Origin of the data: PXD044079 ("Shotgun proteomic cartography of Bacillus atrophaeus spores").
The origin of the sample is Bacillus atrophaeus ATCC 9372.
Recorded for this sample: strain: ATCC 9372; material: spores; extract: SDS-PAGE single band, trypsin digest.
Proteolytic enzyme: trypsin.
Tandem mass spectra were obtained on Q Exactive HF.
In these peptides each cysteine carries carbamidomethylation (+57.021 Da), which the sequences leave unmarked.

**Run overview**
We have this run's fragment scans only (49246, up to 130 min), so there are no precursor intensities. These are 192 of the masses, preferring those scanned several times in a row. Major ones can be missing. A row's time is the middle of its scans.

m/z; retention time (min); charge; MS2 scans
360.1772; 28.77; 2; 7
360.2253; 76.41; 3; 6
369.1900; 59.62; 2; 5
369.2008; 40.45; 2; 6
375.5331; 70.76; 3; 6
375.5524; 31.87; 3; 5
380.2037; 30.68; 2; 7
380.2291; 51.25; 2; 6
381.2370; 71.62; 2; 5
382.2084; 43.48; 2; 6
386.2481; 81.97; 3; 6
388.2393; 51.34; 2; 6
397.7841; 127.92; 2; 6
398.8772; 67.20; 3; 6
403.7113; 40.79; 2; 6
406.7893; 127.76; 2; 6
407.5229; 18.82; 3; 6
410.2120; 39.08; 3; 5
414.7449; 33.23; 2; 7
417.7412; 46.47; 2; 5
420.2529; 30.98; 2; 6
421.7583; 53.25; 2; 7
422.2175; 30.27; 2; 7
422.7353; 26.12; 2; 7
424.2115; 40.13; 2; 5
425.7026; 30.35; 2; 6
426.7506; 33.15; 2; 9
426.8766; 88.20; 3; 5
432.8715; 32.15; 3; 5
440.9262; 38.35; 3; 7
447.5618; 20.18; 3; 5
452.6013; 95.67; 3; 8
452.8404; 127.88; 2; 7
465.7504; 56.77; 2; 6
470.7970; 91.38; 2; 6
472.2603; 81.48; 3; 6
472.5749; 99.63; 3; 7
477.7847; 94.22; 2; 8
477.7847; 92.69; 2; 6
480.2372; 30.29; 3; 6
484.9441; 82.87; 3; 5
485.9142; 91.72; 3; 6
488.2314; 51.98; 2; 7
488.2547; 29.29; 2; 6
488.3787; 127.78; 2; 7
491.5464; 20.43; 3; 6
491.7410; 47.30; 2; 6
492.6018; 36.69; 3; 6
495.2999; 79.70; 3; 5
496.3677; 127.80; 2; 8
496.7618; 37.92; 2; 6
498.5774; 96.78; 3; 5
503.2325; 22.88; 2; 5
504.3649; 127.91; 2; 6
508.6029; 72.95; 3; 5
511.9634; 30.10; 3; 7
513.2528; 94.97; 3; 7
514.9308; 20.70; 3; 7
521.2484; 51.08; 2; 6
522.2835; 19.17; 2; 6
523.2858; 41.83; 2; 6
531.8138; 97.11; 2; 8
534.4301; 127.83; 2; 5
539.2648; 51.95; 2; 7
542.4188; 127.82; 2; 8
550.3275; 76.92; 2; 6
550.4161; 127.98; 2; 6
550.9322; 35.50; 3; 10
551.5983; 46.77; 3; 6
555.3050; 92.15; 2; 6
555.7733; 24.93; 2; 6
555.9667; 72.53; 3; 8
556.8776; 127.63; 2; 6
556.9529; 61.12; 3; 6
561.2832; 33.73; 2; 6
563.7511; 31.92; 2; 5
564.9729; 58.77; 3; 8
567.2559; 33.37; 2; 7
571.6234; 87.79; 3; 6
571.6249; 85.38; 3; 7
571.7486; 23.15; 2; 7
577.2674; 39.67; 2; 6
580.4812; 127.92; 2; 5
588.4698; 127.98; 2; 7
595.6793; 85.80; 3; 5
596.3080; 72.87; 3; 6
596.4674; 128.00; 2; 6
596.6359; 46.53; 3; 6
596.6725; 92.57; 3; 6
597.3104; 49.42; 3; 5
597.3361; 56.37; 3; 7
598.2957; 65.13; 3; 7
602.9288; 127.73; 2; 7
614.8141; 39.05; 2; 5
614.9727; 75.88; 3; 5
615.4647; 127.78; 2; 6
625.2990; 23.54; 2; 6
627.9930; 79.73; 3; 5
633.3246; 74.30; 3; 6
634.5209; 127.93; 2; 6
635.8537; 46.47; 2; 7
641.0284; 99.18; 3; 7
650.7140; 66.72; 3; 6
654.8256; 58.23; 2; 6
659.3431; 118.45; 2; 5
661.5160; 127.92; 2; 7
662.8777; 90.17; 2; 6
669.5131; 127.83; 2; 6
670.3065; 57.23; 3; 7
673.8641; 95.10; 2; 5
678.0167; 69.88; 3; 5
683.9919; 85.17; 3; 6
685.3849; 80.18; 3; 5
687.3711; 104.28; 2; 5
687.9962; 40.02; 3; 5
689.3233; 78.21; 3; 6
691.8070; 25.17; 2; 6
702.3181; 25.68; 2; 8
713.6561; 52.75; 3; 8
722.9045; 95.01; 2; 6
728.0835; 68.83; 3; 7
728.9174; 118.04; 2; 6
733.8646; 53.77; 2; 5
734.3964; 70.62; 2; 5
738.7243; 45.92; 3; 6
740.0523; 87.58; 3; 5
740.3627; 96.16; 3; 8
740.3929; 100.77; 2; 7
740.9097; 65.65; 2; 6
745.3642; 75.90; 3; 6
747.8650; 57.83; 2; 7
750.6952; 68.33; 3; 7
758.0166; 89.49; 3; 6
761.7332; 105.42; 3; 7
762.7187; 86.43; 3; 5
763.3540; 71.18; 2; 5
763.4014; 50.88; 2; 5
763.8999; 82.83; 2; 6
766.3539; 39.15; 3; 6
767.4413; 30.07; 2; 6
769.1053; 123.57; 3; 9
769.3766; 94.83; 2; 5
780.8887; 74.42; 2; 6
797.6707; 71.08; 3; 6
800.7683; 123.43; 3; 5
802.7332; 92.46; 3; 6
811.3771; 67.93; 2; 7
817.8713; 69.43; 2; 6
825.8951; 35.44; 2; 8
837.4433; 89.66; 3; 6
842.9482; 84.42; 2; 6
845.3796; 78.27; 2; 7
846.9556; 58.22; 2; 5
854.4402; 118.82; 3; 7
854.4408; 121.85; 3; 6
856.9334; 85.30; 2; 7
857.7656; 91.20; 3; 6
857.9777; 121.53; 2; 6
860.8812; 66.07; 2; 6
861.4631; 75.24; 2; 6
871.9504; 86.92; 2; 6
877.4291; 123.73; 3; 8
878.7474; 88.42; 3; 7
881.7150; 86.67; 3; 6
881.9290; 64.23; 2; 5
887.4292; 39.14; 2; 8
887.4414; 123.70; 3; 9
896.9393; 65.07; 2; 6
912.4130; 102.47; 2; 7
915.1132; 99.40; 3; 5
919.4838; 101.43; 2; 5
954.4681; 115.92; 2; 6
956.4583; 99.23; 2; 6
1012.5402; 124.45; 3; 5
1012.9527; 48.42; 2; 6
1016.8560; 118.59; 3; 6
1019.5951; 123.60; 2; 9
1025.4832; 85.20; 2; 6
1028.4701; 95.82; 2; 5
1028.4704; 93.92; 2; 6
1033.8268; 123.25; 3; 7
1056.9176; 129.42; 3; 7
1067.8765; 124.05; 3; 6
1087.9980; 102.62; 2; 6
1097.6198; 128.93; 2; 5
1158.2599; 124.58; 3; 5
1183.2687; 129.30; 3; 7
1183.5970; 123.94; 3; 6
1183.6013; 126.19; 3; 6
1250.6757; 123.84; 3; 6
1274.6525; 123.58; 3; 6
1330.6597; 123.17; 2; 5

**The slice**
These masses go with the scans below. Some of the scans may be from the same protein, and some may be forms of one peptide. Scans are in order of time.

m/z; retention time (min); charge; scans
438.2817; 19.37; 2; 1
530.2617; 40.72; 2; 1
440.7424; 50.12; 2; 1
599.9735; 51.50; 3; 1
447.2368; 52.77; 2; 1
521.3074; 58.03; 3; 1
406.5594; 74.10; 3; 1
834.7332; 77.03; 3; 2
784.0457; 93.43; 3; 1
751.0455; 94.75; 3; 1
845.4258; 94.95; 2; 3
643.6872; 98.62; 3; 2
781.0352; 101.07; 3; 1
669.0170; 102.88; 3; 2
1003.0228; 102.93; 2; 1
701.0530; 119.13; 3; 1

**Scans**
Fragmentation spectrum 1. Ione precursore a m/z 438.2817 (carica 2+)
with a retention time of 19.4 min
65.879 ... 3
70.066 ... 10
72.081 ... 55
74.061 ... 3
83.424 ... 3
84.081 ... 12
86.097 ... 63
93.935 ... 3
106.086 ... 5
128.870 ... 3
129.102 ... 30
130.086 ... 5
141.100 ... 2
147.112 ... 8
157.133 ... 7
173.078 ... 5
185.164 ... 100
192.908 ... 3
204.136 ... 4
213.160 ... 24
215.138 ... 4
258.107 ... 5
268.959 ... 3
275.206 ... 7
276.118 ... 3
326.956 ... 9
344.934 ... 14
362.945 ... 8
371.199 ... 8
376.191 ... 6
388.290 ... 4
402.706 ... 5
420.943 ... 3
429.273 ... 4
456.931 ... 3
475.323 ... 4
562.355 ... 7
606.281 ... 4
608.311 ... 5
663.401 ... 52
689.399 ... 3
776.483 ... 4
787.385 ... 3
Shortlist: {"VITSSLKK": "99%"}
Source protein: DNA topoisomerase 4 subunit A (parC, A0ABN3ZB44)
Peak annotations:
mz,ion
147.11,y1
275.21,y2
388.29,y3
475.32,y4
562.36,y5
663.40,y6
776.48,y7
213.16,b2
129.10,y1-H2O
130.09,y1-NH3
185.16,a2
429.27,precursor-H2O^2
215.14,internal IT
258.11,internal TSS-H2O
276.12,internal TSS
72.08,imm. V
74.06,imm. T
84.08,imm. K-NH3
86.10,imm. L/I

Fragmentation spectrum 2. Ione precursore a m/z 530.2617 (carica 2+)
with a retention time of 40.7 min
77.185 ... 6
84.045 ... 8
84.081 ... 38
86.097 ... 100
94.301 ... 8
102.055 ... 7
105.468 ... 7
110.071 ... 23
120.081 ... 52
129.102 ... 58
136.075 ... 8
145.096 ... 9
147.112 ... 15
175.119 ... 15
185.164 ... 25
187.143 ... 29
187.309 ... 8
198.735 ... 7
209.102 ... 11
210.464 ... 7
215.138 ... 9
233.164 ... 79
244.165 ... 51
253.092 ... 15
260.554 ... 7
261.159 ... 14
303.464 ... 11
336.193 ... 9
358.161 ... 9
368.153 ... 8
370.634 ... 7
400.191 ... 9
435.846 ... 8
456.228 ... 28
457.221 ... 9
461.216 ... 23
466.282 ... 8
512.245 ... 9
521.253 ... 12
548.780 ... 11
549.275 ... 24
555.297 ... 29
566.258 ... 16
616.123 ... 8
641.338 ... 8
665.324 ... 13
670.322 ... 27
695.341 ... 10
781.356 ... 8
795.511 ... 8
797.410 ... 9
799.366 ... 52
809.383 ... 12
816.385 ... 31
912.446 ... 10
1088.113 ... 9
Shortlist: {"FLEDVGHSR": "90%"}
Source protein: Xylose isomerase-like TIM barrel domain-containing protein (BATR1942_20215, A0ABN3ZJ47)
Peak annotations:
mz,ion
175.12,y1
456.23,y4
555.30,y5
670.32,y6
799.37,y7
400.19,y7^2
912.45,y8
261.16,b2
781.36,y7-H2O
233.16,a2
521.25,precursor-H2O^2
358.16,internal LED
84.05,imm. E-H2O
86.10,imm. L/I
102.06,imm. E
110.07,imm. H
120.08,imm. F
Probable co-eluting peptide: HAVEEVLNNDRYK (3+, m/z 529.60): y1 147.11, b2 209.10, b5 566.26, b6 665.32, y5 695.34, y6 809.38

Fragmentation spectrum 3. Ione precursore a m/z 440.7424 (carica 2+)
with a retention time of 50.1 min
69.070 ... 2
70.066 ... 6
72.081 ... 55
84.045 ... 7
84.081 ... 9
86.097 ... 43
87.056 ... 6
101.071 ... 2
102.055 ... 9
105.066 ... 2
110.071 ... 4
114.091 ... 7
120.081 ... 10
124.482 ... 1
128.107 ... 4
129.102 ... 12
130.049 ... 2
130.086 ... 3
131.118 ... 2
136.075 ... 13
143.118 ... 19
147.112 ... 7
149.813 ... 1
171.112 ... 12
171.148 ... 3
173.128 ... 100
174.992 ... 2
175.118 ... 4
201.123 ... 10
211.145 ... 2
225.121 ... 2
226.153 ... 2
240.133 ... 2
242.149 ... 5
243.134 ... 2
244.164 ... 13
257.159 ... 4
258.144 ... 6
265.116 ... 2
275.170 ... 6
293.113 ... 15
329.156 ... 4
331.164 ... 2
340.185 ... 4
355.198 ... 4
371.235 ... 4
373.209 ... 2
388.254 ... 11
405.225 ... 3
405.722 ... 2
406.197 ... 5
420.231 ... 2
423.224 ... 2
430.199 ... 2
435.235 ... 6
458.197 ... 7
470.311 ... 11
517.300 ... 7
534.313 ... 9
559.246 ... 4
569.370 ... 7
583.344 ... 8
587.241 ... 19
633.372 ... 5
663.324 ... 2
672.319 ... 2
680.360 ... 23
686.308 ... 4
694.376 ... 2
Shortlist: {"SIYELQK": "98%"}
Source protein: DNA topoisomerase 4 subunit A (parC, A0ABN3ZB44)
Peak annotations:
mz,ion
147.11,y1
275.17,y2
388.25,y3
517.30,y4
680.36,y5
201.12,b2
129.10,y1-H2O
130.09,y1-NH3
257.16,y2-H2O
258.14,y2-NH3
173.13,a2
225.12,internal EL-H2O
242.15,internal LQ
243.13,internal EL
265.12,internal YE-CO
293.11,internal YE
406.20,internal IYE
84.05,imm. E-H2O
84.08,imm. K-NH3
86.10,imm. L/I
101.07,imm. Q
102.06,imm. E
136.08,imm. Y

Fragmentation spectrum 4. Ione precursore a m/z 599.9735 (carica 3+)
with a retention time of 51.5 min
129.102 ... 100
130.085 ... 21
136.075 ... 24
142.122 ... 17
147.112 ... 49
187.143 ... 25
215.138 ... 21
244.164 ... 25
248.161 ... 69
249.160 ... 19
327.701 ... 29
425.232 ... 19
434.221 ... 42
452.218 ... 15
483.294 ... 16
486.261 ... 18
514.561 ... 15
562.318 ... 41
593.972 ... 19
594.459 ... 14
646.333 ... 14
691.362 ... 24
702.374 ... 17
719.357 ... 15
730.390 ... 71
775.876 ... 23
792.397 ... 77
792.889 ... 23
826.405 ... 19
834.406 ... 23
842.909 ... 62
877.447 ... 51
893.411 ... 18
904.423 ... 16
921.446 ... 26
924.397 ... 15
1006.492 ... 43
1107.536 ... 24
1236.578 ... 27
Shortlist: {"LTDRLMFETEKGETK": "99%"}
Source protein: DNA topoisomerase 4 subunit A (parC, A0ABN3ZB44)
Peak annotations:
mz,ion
147.11,y1
248.16,y2
434.22,y4
562.32,y5
691.36,y6
792.40,y7
921.45,y8
842.91,y14^2
215.14,b2
486.26,b4
730.39,b6
877.45,b7
1006.49,b8
1107.54,b9
1236.58,b10
775.88,b13^2
826.41,b14^2
129.10,y1-H2O
130.09,y1-NH3
904.42,y8-NH3
452.22,y8-H2O^2
834.41,y14-NH3^2
187.14,a2
593.97,precursor-H2O^3

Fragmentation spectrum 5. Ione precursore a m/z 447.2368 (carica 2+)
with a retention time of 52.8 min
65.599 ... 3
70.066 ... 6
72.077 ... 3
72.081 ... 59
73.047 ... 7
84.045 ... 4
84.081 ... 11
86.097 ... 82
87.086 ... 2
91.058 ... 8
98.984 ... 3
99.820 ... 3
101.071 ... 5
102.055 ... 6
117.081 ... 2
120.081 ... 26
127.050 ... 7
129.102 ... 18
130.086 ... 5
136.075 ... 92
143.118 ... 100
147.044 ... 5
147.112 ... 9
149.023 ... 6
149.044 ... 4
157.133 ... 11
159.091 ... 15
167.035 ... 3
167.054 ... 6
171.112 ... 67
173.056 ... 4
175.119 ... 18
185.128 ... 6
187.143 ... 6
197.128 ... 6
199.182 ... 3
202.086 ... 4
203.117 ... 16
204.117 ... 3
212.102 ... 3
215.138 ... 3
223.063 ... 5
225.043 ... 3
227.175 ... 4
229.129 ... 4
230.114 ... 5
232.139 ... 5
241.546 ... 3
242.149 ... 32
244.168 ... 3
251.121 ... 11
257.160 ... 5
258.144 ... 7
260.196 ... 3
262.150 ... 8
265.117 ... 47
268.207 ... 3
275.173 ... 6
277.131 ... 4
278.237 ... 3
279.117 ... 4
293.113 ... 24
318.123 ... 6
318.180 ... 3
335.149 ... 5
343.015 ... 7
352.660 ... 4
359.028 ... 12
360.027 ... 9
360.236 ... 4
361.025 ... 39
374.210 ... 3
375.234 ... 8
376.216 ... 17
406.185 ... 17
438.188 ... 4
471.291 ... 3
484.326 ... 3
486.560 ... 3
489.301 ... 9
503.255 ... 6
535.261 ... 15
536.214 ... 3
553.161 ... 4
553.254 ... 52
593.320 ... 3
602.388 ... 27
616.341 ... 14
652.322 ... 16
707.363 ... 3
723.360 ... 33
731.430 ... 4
Shortlist: {"AVAVFACR": "99%"}
Source protein: DNA topoisomerase 4 subunit A (parC, A0ABN3ZB44)
Peak annotations:
mz,ion
175.12,y1
335.15,y2
406.19,y3
553.25,y4
277.13,y4^2
652.32,y5
723.36,y6
171.11,b2
242.15,b3
318.12,y2-NH3
143.12,a2
318.18,internal AVF
72.08,imm. V
120.08,imm. F
Probable co-eluting peptide: YELLTQK (2+, m/z 447.75): y1 147.11, y2 275.17, b2 293.11, y3 376.22, y4 489.30, y5 602.39, y6 731.43

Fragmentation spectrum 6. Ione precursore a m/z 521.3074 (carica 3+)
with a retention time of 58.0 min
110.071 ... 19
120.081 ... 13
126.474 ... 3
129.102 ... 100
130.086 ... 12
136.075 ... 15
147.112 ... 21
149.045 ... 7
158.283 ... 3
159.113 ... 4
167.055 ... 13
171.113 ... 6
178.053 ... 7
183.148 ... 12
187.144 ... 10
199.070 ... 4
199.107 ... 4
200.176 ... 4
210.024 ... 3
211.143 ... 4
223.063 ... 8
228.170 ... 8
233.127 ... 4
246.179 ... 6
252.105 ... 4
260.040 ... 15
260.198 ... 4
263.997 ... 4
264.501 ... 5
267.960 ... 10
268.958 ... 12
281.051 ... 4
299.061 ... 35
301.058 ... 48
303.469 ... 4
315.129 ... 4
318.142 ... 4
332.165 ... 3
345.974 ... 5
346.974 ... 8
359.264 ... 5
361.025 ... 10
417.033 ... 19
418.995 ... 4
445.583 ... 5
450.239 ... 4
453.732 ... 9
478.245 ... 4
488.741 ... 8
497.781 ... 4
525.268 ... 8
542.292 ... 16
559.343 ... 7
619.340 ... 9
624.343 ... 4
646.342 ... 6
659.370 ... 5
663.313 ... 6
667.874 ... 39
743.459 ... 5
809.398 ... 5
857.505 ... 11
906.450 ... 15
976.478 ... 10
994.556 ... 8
Shortlist: {"KVPTAAHNAIAELVK": "99%"}
Source protein: SIR2-like domain-containing protein (BATR1942_18100, A0ABM5M326)
Peak annotations:
mz,ion
147.11,y1
246.18,y2
359.26,y3
559.34,y5
743.46,y7
857.51,y8
994.56,y9
497.78,y9^2
619.34,y12^2
667.87,y13^2
445.58,y13^3
228.17,b2
129.10,y1-H2O
130.09,y1-NH3
659.37,y13-NH3^2
211.14,b2-NH3
200.18,a2
110.07,imm. H

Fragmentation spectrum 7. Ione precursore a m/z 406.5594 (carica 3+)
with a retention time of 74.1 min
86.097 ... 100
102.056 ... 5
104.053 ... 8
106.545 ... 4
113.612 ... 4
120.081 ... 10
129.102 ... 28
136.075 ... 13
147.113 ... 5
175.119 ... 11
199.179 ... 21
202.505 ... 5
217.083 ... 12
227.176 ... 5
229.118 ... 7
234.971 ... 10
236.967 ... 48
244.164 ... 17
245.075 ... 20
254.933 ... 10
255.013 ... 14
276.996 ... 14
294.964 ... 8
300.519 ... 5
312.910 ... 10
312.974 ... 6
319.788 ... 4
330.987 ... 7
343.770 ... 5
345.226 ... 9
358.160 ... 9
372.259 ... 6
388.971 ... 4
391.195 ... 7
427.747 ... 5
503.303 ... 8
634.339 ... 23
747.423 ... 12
Shortlist: {"LLDEIMMKPK": "99%"}
Source protein: SIR2-like domain-containing protein (BATR1942_18100, A0ABM5M326)
Peak annotations:
mz,ion
147.11,y1
244.16,y2
372.26,y3
503.30,y4
634.34,y5
747.42,y6
227.18,b2
129.10,y1-H2O
199.18,a2
217.08,internal DE-CO
229.12,internal LD
245.08,internal DE
358.16,internal LDE
86.10,imm. L/I
102.06,imm. E
104.05,imm. M

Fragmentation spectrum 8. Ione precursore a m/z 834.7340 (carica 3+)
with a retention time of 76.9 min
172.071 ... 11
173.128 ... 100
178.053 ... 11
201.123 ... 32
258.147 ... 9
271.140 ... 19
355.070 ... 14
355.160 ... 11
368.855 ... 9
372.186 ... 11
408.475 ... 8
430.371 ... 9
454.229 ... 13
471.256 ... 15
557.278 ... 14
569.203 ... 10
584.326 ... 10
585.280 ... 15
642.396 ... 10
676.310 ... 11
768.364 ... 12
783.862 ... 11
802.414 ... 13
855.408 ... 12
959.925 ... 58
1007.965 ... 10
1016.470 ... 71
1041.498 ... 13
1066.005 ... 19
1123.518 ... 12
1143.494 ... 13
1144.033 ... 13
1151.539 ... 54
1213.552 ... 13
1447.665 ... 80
Shortlist: {"TVGNVIGNYHPHGDSSVYEAMVR": "90%"}
Source protein: DNA topoisomerase 4 subunit A (parC, A0ABN3ZB44)
Peak annotations:
mz,ion
768.36,y6
1041.50,y9
1213.55,y11
1447.67,y13
959.93,y17^2
1016.47,y18^2
1066.01,y19^2
1151.54,y21^2
201.12,b2
258.15,b3
372.19,b4
471.26,b5
783.86,y14-H2O^2
1007.97,y18-NH3^2
355.16,b4-NH3
454.23,b5-NH3
173.13,a2
172.07,internal GN
271.14,internal VGN

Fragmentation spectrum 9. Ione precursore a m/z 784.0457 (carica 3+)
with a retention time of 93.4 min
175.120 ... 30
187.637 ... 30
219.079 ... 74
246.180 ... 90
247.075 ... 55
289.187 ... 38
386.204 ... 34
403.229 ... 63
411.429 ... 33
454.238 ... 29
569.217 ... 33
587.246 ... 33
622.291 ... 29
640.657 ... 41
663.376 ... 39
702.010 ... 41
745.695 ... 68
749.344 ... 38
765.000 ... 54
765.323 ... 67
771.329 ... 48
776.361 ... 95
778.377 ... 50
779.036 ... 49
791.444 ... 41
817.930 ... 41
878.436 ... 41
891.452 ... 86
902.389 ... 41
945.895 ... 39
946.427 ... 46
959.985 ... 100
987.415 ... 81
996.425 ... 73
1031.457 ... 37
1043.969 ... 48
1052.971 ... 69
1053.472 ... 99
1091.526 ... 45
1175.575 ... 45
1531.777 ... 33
Shortlist: {"DMGQHFTNMISIDRDETIVK": "90%"}
Source protein: DNA topoisomerase 4 subunit A (parC, A0ABN3ZB44)
Peak annotations:
mz,ion
246.18,y2
817.93,y14^2
891.45,y15^2
959.99,y16^2
745.70,y19^3
247.08,b2
569.22,b5
945.90,b16^2
996.43,b17^2
1052.97,b18^2
987.42,b17-H2O^2
1043.97,b18-H2O^2
219.08,a2
778.38,precursor-NH3^3
1053.47,b18^2 13C

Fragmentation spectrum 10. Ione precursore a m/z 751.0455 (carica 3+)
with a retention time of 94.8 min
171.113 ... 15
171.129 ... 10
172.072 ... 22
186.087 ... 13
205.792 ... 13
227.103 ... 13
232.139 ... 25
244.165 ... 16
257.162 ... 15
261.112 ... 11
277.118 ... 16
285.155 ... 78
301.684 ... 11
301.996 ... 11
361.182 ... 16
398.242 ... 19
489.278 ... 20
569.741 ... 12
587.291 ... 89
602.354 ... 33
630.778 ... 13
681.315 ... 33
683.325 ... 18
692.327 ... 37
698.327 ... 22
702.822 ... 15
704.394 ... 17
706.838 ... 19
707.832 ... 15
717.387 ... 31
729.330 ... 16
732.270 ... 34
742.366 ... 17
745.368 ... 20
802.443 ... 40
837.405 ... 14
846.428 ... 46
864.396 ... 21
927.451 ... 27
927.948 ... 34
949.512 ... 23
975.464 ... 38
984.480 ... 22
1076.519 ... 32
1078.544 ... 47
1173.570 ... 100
Shortlist: {"NGLLKEFFEPTEEDLKEGR": "99%"}
Source protein: SIR2-like domain-containing protein (BATR1942_18100, A0ABM5M326)
Peak annotations:
mz,ion
232.14,y2
361.18,y3
489.28,y4
602.35,y5
301.68,y5^2
717.39,y6
846.43,y7
975.46,y8
1076.52,y9
1173.57,y10
587.29,y10^2
927.45,y15^2
172.07,b2
285.16,b3
398.24,b4
802.44,b7
949.51,b8
1078.54,b9
257.16,a3
745.37,precursor-NH3^3
171.11,internal GL
227.10,internal EP
277.12,internal EF
927.95,y15^2 13C

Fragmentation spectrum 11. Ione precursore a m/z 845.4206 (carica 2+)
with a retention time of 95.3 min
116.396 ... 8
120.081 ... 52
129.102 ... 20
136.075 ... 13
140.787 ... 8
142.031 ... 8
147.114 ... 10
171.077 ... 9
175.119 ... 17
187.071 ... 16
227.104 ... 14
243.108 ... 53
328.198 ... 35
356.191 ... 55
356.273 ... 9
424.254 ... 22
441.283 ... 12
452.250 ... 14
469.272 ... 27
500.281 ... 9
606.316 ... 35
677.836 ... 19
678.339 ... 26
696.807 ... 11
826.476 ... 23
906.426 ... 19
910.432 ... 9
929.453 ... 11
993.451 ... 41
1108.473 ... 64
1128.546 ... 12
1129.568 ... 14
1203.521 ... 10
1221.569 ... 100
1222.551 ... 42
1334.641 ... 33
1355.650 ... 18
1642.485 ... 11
Shortlist: {"GANLIIDSGGADHFFR": "99%"}
Source protein: SIR2-like domain-containing protein (BATR1942_18100, A0ABM5M326)
Peak annotations:
mz,ion
175.12,y1
606.32,y4
906.43,y8
993.45,y9
1108.47,y10
1334.64,y12
243.11,b3
356.19,b4
469.27,b5
1221.57,b13
452.25,b5-NH3
328.20,a4
441.28,a5
187.07,internal AD
120.08,imm. F

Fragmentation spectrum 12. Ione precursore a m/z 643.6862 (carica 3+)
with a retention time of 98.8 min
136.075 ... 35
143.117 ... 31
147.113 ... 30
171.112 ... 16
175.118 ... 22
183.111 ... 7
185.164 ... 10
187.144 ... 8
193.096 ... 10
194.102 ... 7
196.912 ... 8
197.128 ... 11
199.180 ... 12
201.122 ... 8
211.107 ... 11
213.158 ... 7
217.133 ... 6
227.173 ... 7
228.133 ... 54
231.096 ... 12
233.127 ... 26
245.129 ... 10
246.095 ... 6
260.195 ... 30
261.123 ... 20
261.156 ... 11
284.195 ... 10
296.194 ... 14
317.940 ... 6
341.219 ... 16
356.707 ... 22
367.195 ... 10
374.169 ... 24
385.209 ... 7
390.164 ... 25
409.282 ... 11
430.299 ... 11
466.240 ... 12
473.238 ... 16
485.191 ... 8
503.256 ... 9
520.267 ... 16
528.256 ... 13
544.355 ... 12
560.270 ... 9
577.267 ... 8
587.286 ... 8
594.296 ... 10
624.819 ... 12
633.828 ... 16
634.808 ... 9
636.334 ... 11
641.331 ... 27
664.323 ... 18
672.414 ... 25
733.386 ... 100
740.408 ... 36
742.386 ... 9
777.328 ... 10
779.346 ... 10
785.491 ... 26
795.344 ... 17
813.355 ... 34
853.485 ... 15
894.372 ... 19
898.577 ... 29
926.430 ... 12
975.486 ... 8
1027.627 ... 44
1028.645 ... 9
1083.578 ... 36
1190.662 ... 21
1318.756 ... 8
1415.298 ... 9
Shortlist: {"GGREQIVITEIPFEVNK": "99%"}
Source protein: DNA topoisomerase 4 subunit A (parC, A0ABN3ZB44)
Peak annotations:
mz,ion
147.11,y1
261.16,y2
636.33,y5
733.39,y6
367.20,y6^2
528.26,b5
641.33,b6
740.41,b7
853.49,b8
1083.58,b10
341.22,internal QIV
374.17,internal PFE
473.24,internal PFEV

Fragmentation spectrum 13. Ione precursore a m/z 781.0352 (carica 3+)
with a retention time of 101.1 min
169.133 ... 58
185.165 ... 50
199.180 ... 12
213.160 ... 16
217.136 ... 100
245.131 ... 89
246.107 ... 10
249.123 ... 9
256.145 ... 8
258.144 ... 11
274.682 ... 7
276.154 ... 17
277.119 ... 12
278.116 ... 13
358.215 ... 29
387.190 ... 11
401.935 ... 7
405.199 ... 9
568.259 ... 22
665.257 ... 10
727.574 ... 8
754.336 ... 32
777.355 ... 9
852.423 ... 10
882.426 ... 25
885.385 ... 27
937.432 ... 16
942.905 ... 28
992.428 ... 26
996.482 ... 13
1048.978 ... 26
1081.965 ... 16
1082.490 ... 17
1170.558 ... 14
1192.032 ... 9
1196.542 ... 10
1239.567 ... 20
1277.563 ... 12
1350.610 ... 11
Shortlist: {"IMLVDGSEEQDEIKWYEEK": "99%"}
Source protein: SIR2-like domain-containing protein (BATR1942_18100, A0ABM5M326)
Peak annotations:
mz,ion
276.15,y2
405.20,y3
568.26,y4
754.34,y5
882.43,y6
1239.57,y9
885.39,y14^2
942.91,y15^2
992.43,y16^2
1048.98,y17^2
245.13,b2
358.22,b3
258.14,y2-H2O
387.19,y3-H2O
1350.61,y10-NH3
217.14,a2
185.17,internal LV-CO
213.16,internal LV

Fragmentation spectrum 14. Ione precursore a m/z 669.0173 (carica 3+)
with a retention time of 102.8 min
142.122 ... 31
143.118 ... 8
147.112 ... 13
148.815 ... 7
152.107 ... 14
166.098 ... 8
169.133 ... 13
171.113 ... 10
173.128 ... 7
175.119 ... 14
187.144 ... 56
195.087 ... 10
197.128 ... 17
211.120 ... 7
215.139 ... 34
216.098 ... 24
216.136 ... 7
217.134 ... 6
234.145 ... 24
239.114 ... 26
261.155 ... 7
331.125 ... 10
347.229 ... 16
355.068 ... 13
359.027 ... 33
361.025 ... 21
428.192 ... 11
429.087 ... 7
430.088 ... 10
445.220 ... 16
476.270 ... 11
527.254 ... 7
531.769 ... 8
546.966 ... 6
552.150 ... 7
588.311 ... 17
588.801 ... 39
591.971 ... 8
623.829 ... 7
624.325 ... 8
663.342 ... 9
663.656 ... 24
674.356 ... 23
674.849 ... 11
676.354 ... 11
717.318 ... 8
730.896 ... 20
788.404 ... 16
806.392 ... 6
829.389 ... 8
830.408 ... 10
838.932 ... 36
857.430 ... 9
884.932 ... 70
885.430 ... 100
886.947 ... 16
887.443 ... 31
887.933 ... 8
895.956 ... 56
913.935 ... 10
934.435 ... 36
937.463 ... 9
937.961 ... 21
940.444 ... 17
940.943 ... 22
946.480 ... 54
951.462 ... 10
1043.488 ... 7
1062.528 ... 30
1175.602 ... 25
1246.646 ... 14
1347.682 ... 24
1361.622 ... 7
Shortlist: {"LTNTDITALKEEAEELSK": "99%"}
Source protein: DNA topoisomerase 4 subunit A (parC, A0ABN3ZB44)
Peak annotations:
mz,ion
147.11,y1
234.15,y2
347.23,y3
476.27,y4
676.35,y6
934.44,y8
1062.53,y9
531.77,y9^2
1175.60,y10
588.31,y10^2
1246.65,y11
623.83,y11^2
1347.68,y12
674.36,y12^2
730.90,y13^2
788.40,y14^2
838.93,y15^2
895.96,y16^2
946.48,y17^2
215.14,b2
216.14,y2-H2O
830.41,y15-NH3^2
886.95,y16-H2O^2
887.44,y16-NH3^2
937.46,y17-H2O^2
937.96,y17-NH3^2
197.13,b2-H2O
527.25,b5-H2O
187.14,a2
663.34,precursor-NH3^3
216.10,internal TN
331.13,internal NTD
624.33,y11^2 13C

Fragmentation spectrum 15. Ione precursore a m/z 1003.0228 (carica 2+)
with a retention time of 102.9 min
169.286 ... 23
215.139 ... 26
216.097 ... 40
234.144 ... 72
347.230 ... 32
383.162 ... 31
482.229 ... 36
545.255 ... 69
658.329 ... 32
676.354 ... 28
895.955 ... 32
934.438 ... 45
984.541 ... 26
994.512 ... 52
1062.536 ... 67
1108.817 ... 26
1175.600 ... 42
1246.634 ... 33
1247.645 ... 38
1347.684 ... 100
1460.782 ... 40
Same neutral mass as scan 14, in a different charge state and at about the same time. The peaks in common include scan 14's y3, y6, y8, y9, y10, y11, y12 and y16^2.
Shortlist: {"LTNTDITALKEEAEELSK": "99%"}
Source protein: DNA topoisomerase 4 subunit A (parC, A0ABN3ZB44)
Peak annotations:
mz,ion
234.14,y2
347.23,y3
676.35,y6
934.44,y8
1062.54,y9
1175.60,y10
1246.63,y11
1347.68,y12
1460.78,y13
895.96,y16^2
215.14,b2
545.26,b5
658.33,b6
994.51,precursor-NH3^2
216.10,internal TN
1247.65,y11 13C

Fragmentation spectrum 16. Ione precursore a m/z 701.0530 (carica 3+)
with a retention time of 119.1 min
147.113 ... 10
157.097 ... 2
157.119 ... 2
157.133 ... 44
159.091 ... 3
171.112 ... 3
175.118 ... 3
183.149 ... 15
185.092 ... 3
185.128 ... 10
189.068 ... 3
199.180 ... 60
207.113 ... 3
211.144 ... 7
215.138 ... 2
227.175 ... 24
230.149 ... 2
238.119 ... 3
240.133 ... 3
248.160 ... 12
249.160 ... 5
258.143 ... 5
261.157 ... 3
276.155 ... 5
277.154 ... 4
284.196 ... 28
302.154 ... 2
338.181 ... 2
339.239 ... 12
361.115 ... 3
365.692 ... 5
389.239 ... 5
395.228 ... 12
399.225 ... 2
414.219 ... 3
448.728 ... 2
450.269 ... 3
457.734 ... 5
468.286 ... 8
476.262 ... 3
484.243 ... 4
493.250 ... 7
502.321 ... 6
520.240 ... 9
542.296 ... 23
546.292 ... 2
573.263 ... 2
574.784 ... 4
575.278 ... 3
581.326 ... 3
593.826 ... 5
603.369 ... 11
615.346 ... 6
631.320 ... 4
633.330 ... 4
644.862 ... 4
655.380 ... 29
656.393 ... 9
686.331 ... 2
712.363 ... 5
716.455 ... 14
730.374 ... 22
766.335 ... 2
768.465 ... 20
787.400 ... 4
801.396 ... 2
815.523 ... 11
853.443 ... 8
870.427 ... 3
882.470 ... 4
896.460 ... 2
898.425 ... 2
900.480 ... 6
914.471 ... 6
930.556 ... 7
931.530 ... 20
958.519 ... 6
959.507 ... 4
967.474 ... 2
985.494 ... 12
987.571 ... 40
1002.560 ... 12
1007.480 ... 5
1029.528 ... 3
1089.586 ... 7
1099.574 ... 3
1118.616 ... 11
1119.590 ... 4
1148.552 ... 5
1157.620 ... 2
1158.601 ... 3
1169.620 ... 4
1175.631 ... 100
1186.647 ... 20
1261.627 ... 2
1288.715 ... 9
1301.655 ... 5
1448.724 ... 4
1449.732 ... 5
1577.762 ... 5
Shortlist: {"AIPIKEFDPSAYLLFFTK picked at isotope +1": "99%"}
Source protein: DNA topoisomerase 4 subunit A (parC, A0ABN3ZB44)
Peak annotations:
mz,ion
147.11,y1
248.16,y2
395.23,y3
542.30,y4
655.38,y5
768.47,y6
931.53,y7
1002.56,y8
1089.59,y9
1186.65,y10
593.83,y10^2
853.44,y14^2
958.52,y16^2
185.13,b2
1169.62,b11
230.15,y2-H2O
157.13,a2
339.24,internal PIK
520.24,internal KEFD
615.35,internal PIKEF
730.37,internal PIKEFD

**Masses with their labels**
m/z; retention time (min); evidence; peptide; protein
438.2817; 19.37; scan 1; VITSSLKK; parC
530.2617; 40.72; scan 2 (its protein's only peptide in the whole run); FLEDVGHSR; Xylose isomerase-like TIM barrel domain-containing protein (A0ABN3ZJ47) (rests on one peptide)
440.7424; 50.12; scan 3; SIYELQK; parC
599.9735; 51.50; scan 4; LTDRLMFETEKGETK; parC
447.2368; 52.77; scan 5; AVAVFACR; parC
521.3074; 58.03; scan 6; KVPTAAHNAIAELVK; SIR2-like domain-containing protein (A0ABM5M326)
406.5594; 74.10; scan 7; LLDEIMMKPK; SIR2-like domain-containing protein (A0ABM5M326)
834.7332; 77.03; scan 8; TVGNVIGNYHPHGDSSVYEAMVR; parC
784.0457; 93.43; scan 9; DMGQHFTNMISIDRDETIVK; parC
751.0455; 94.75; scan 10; NGLLKEFFEPTEEDLKEGR; SIR2-like domain-containing protein (A0ABM5M326)
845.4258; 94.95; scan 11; GANLIIDSGGADHFFR; SIR2-like domain-containing protein (A0ABM5M326)
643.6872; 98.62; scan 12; GGREQIVITEIPFEVNK; parC
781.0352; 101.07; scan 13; IMLVDGSEEQDEIKWYEEK; SIR2-like domain-containing protein (A0ABM5M326)
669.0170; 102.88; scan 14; LTNTDITALKEEAEELSK; parC
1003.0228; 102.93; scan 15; LTNTDITALKEEAEELSK; parC
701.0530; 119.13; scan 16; AIPIKEFDPSAYLLFFTK picked at isotope +1; parC

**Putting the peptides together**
- Scans 1, 3, 4, 5, 8, 9, 12, 14, 15 and 16: 9 peptides of DNA topoisomerase 4 subunit A (parC, A0ABN3ZB44). These scans cover residues 68-90, 252-268, 364-370, 430-447, 465-472, 575-612 and 746-768 of its 806 residues.
- Scans 6, 7, 10, 11 and 13: 5 peptides of SIR2-like domain-containing protein (BATR1942_18100, A0ABM5M326). These scans cover residues 47-65, 87-120, 256-271 and 419-428 of its 584 residues.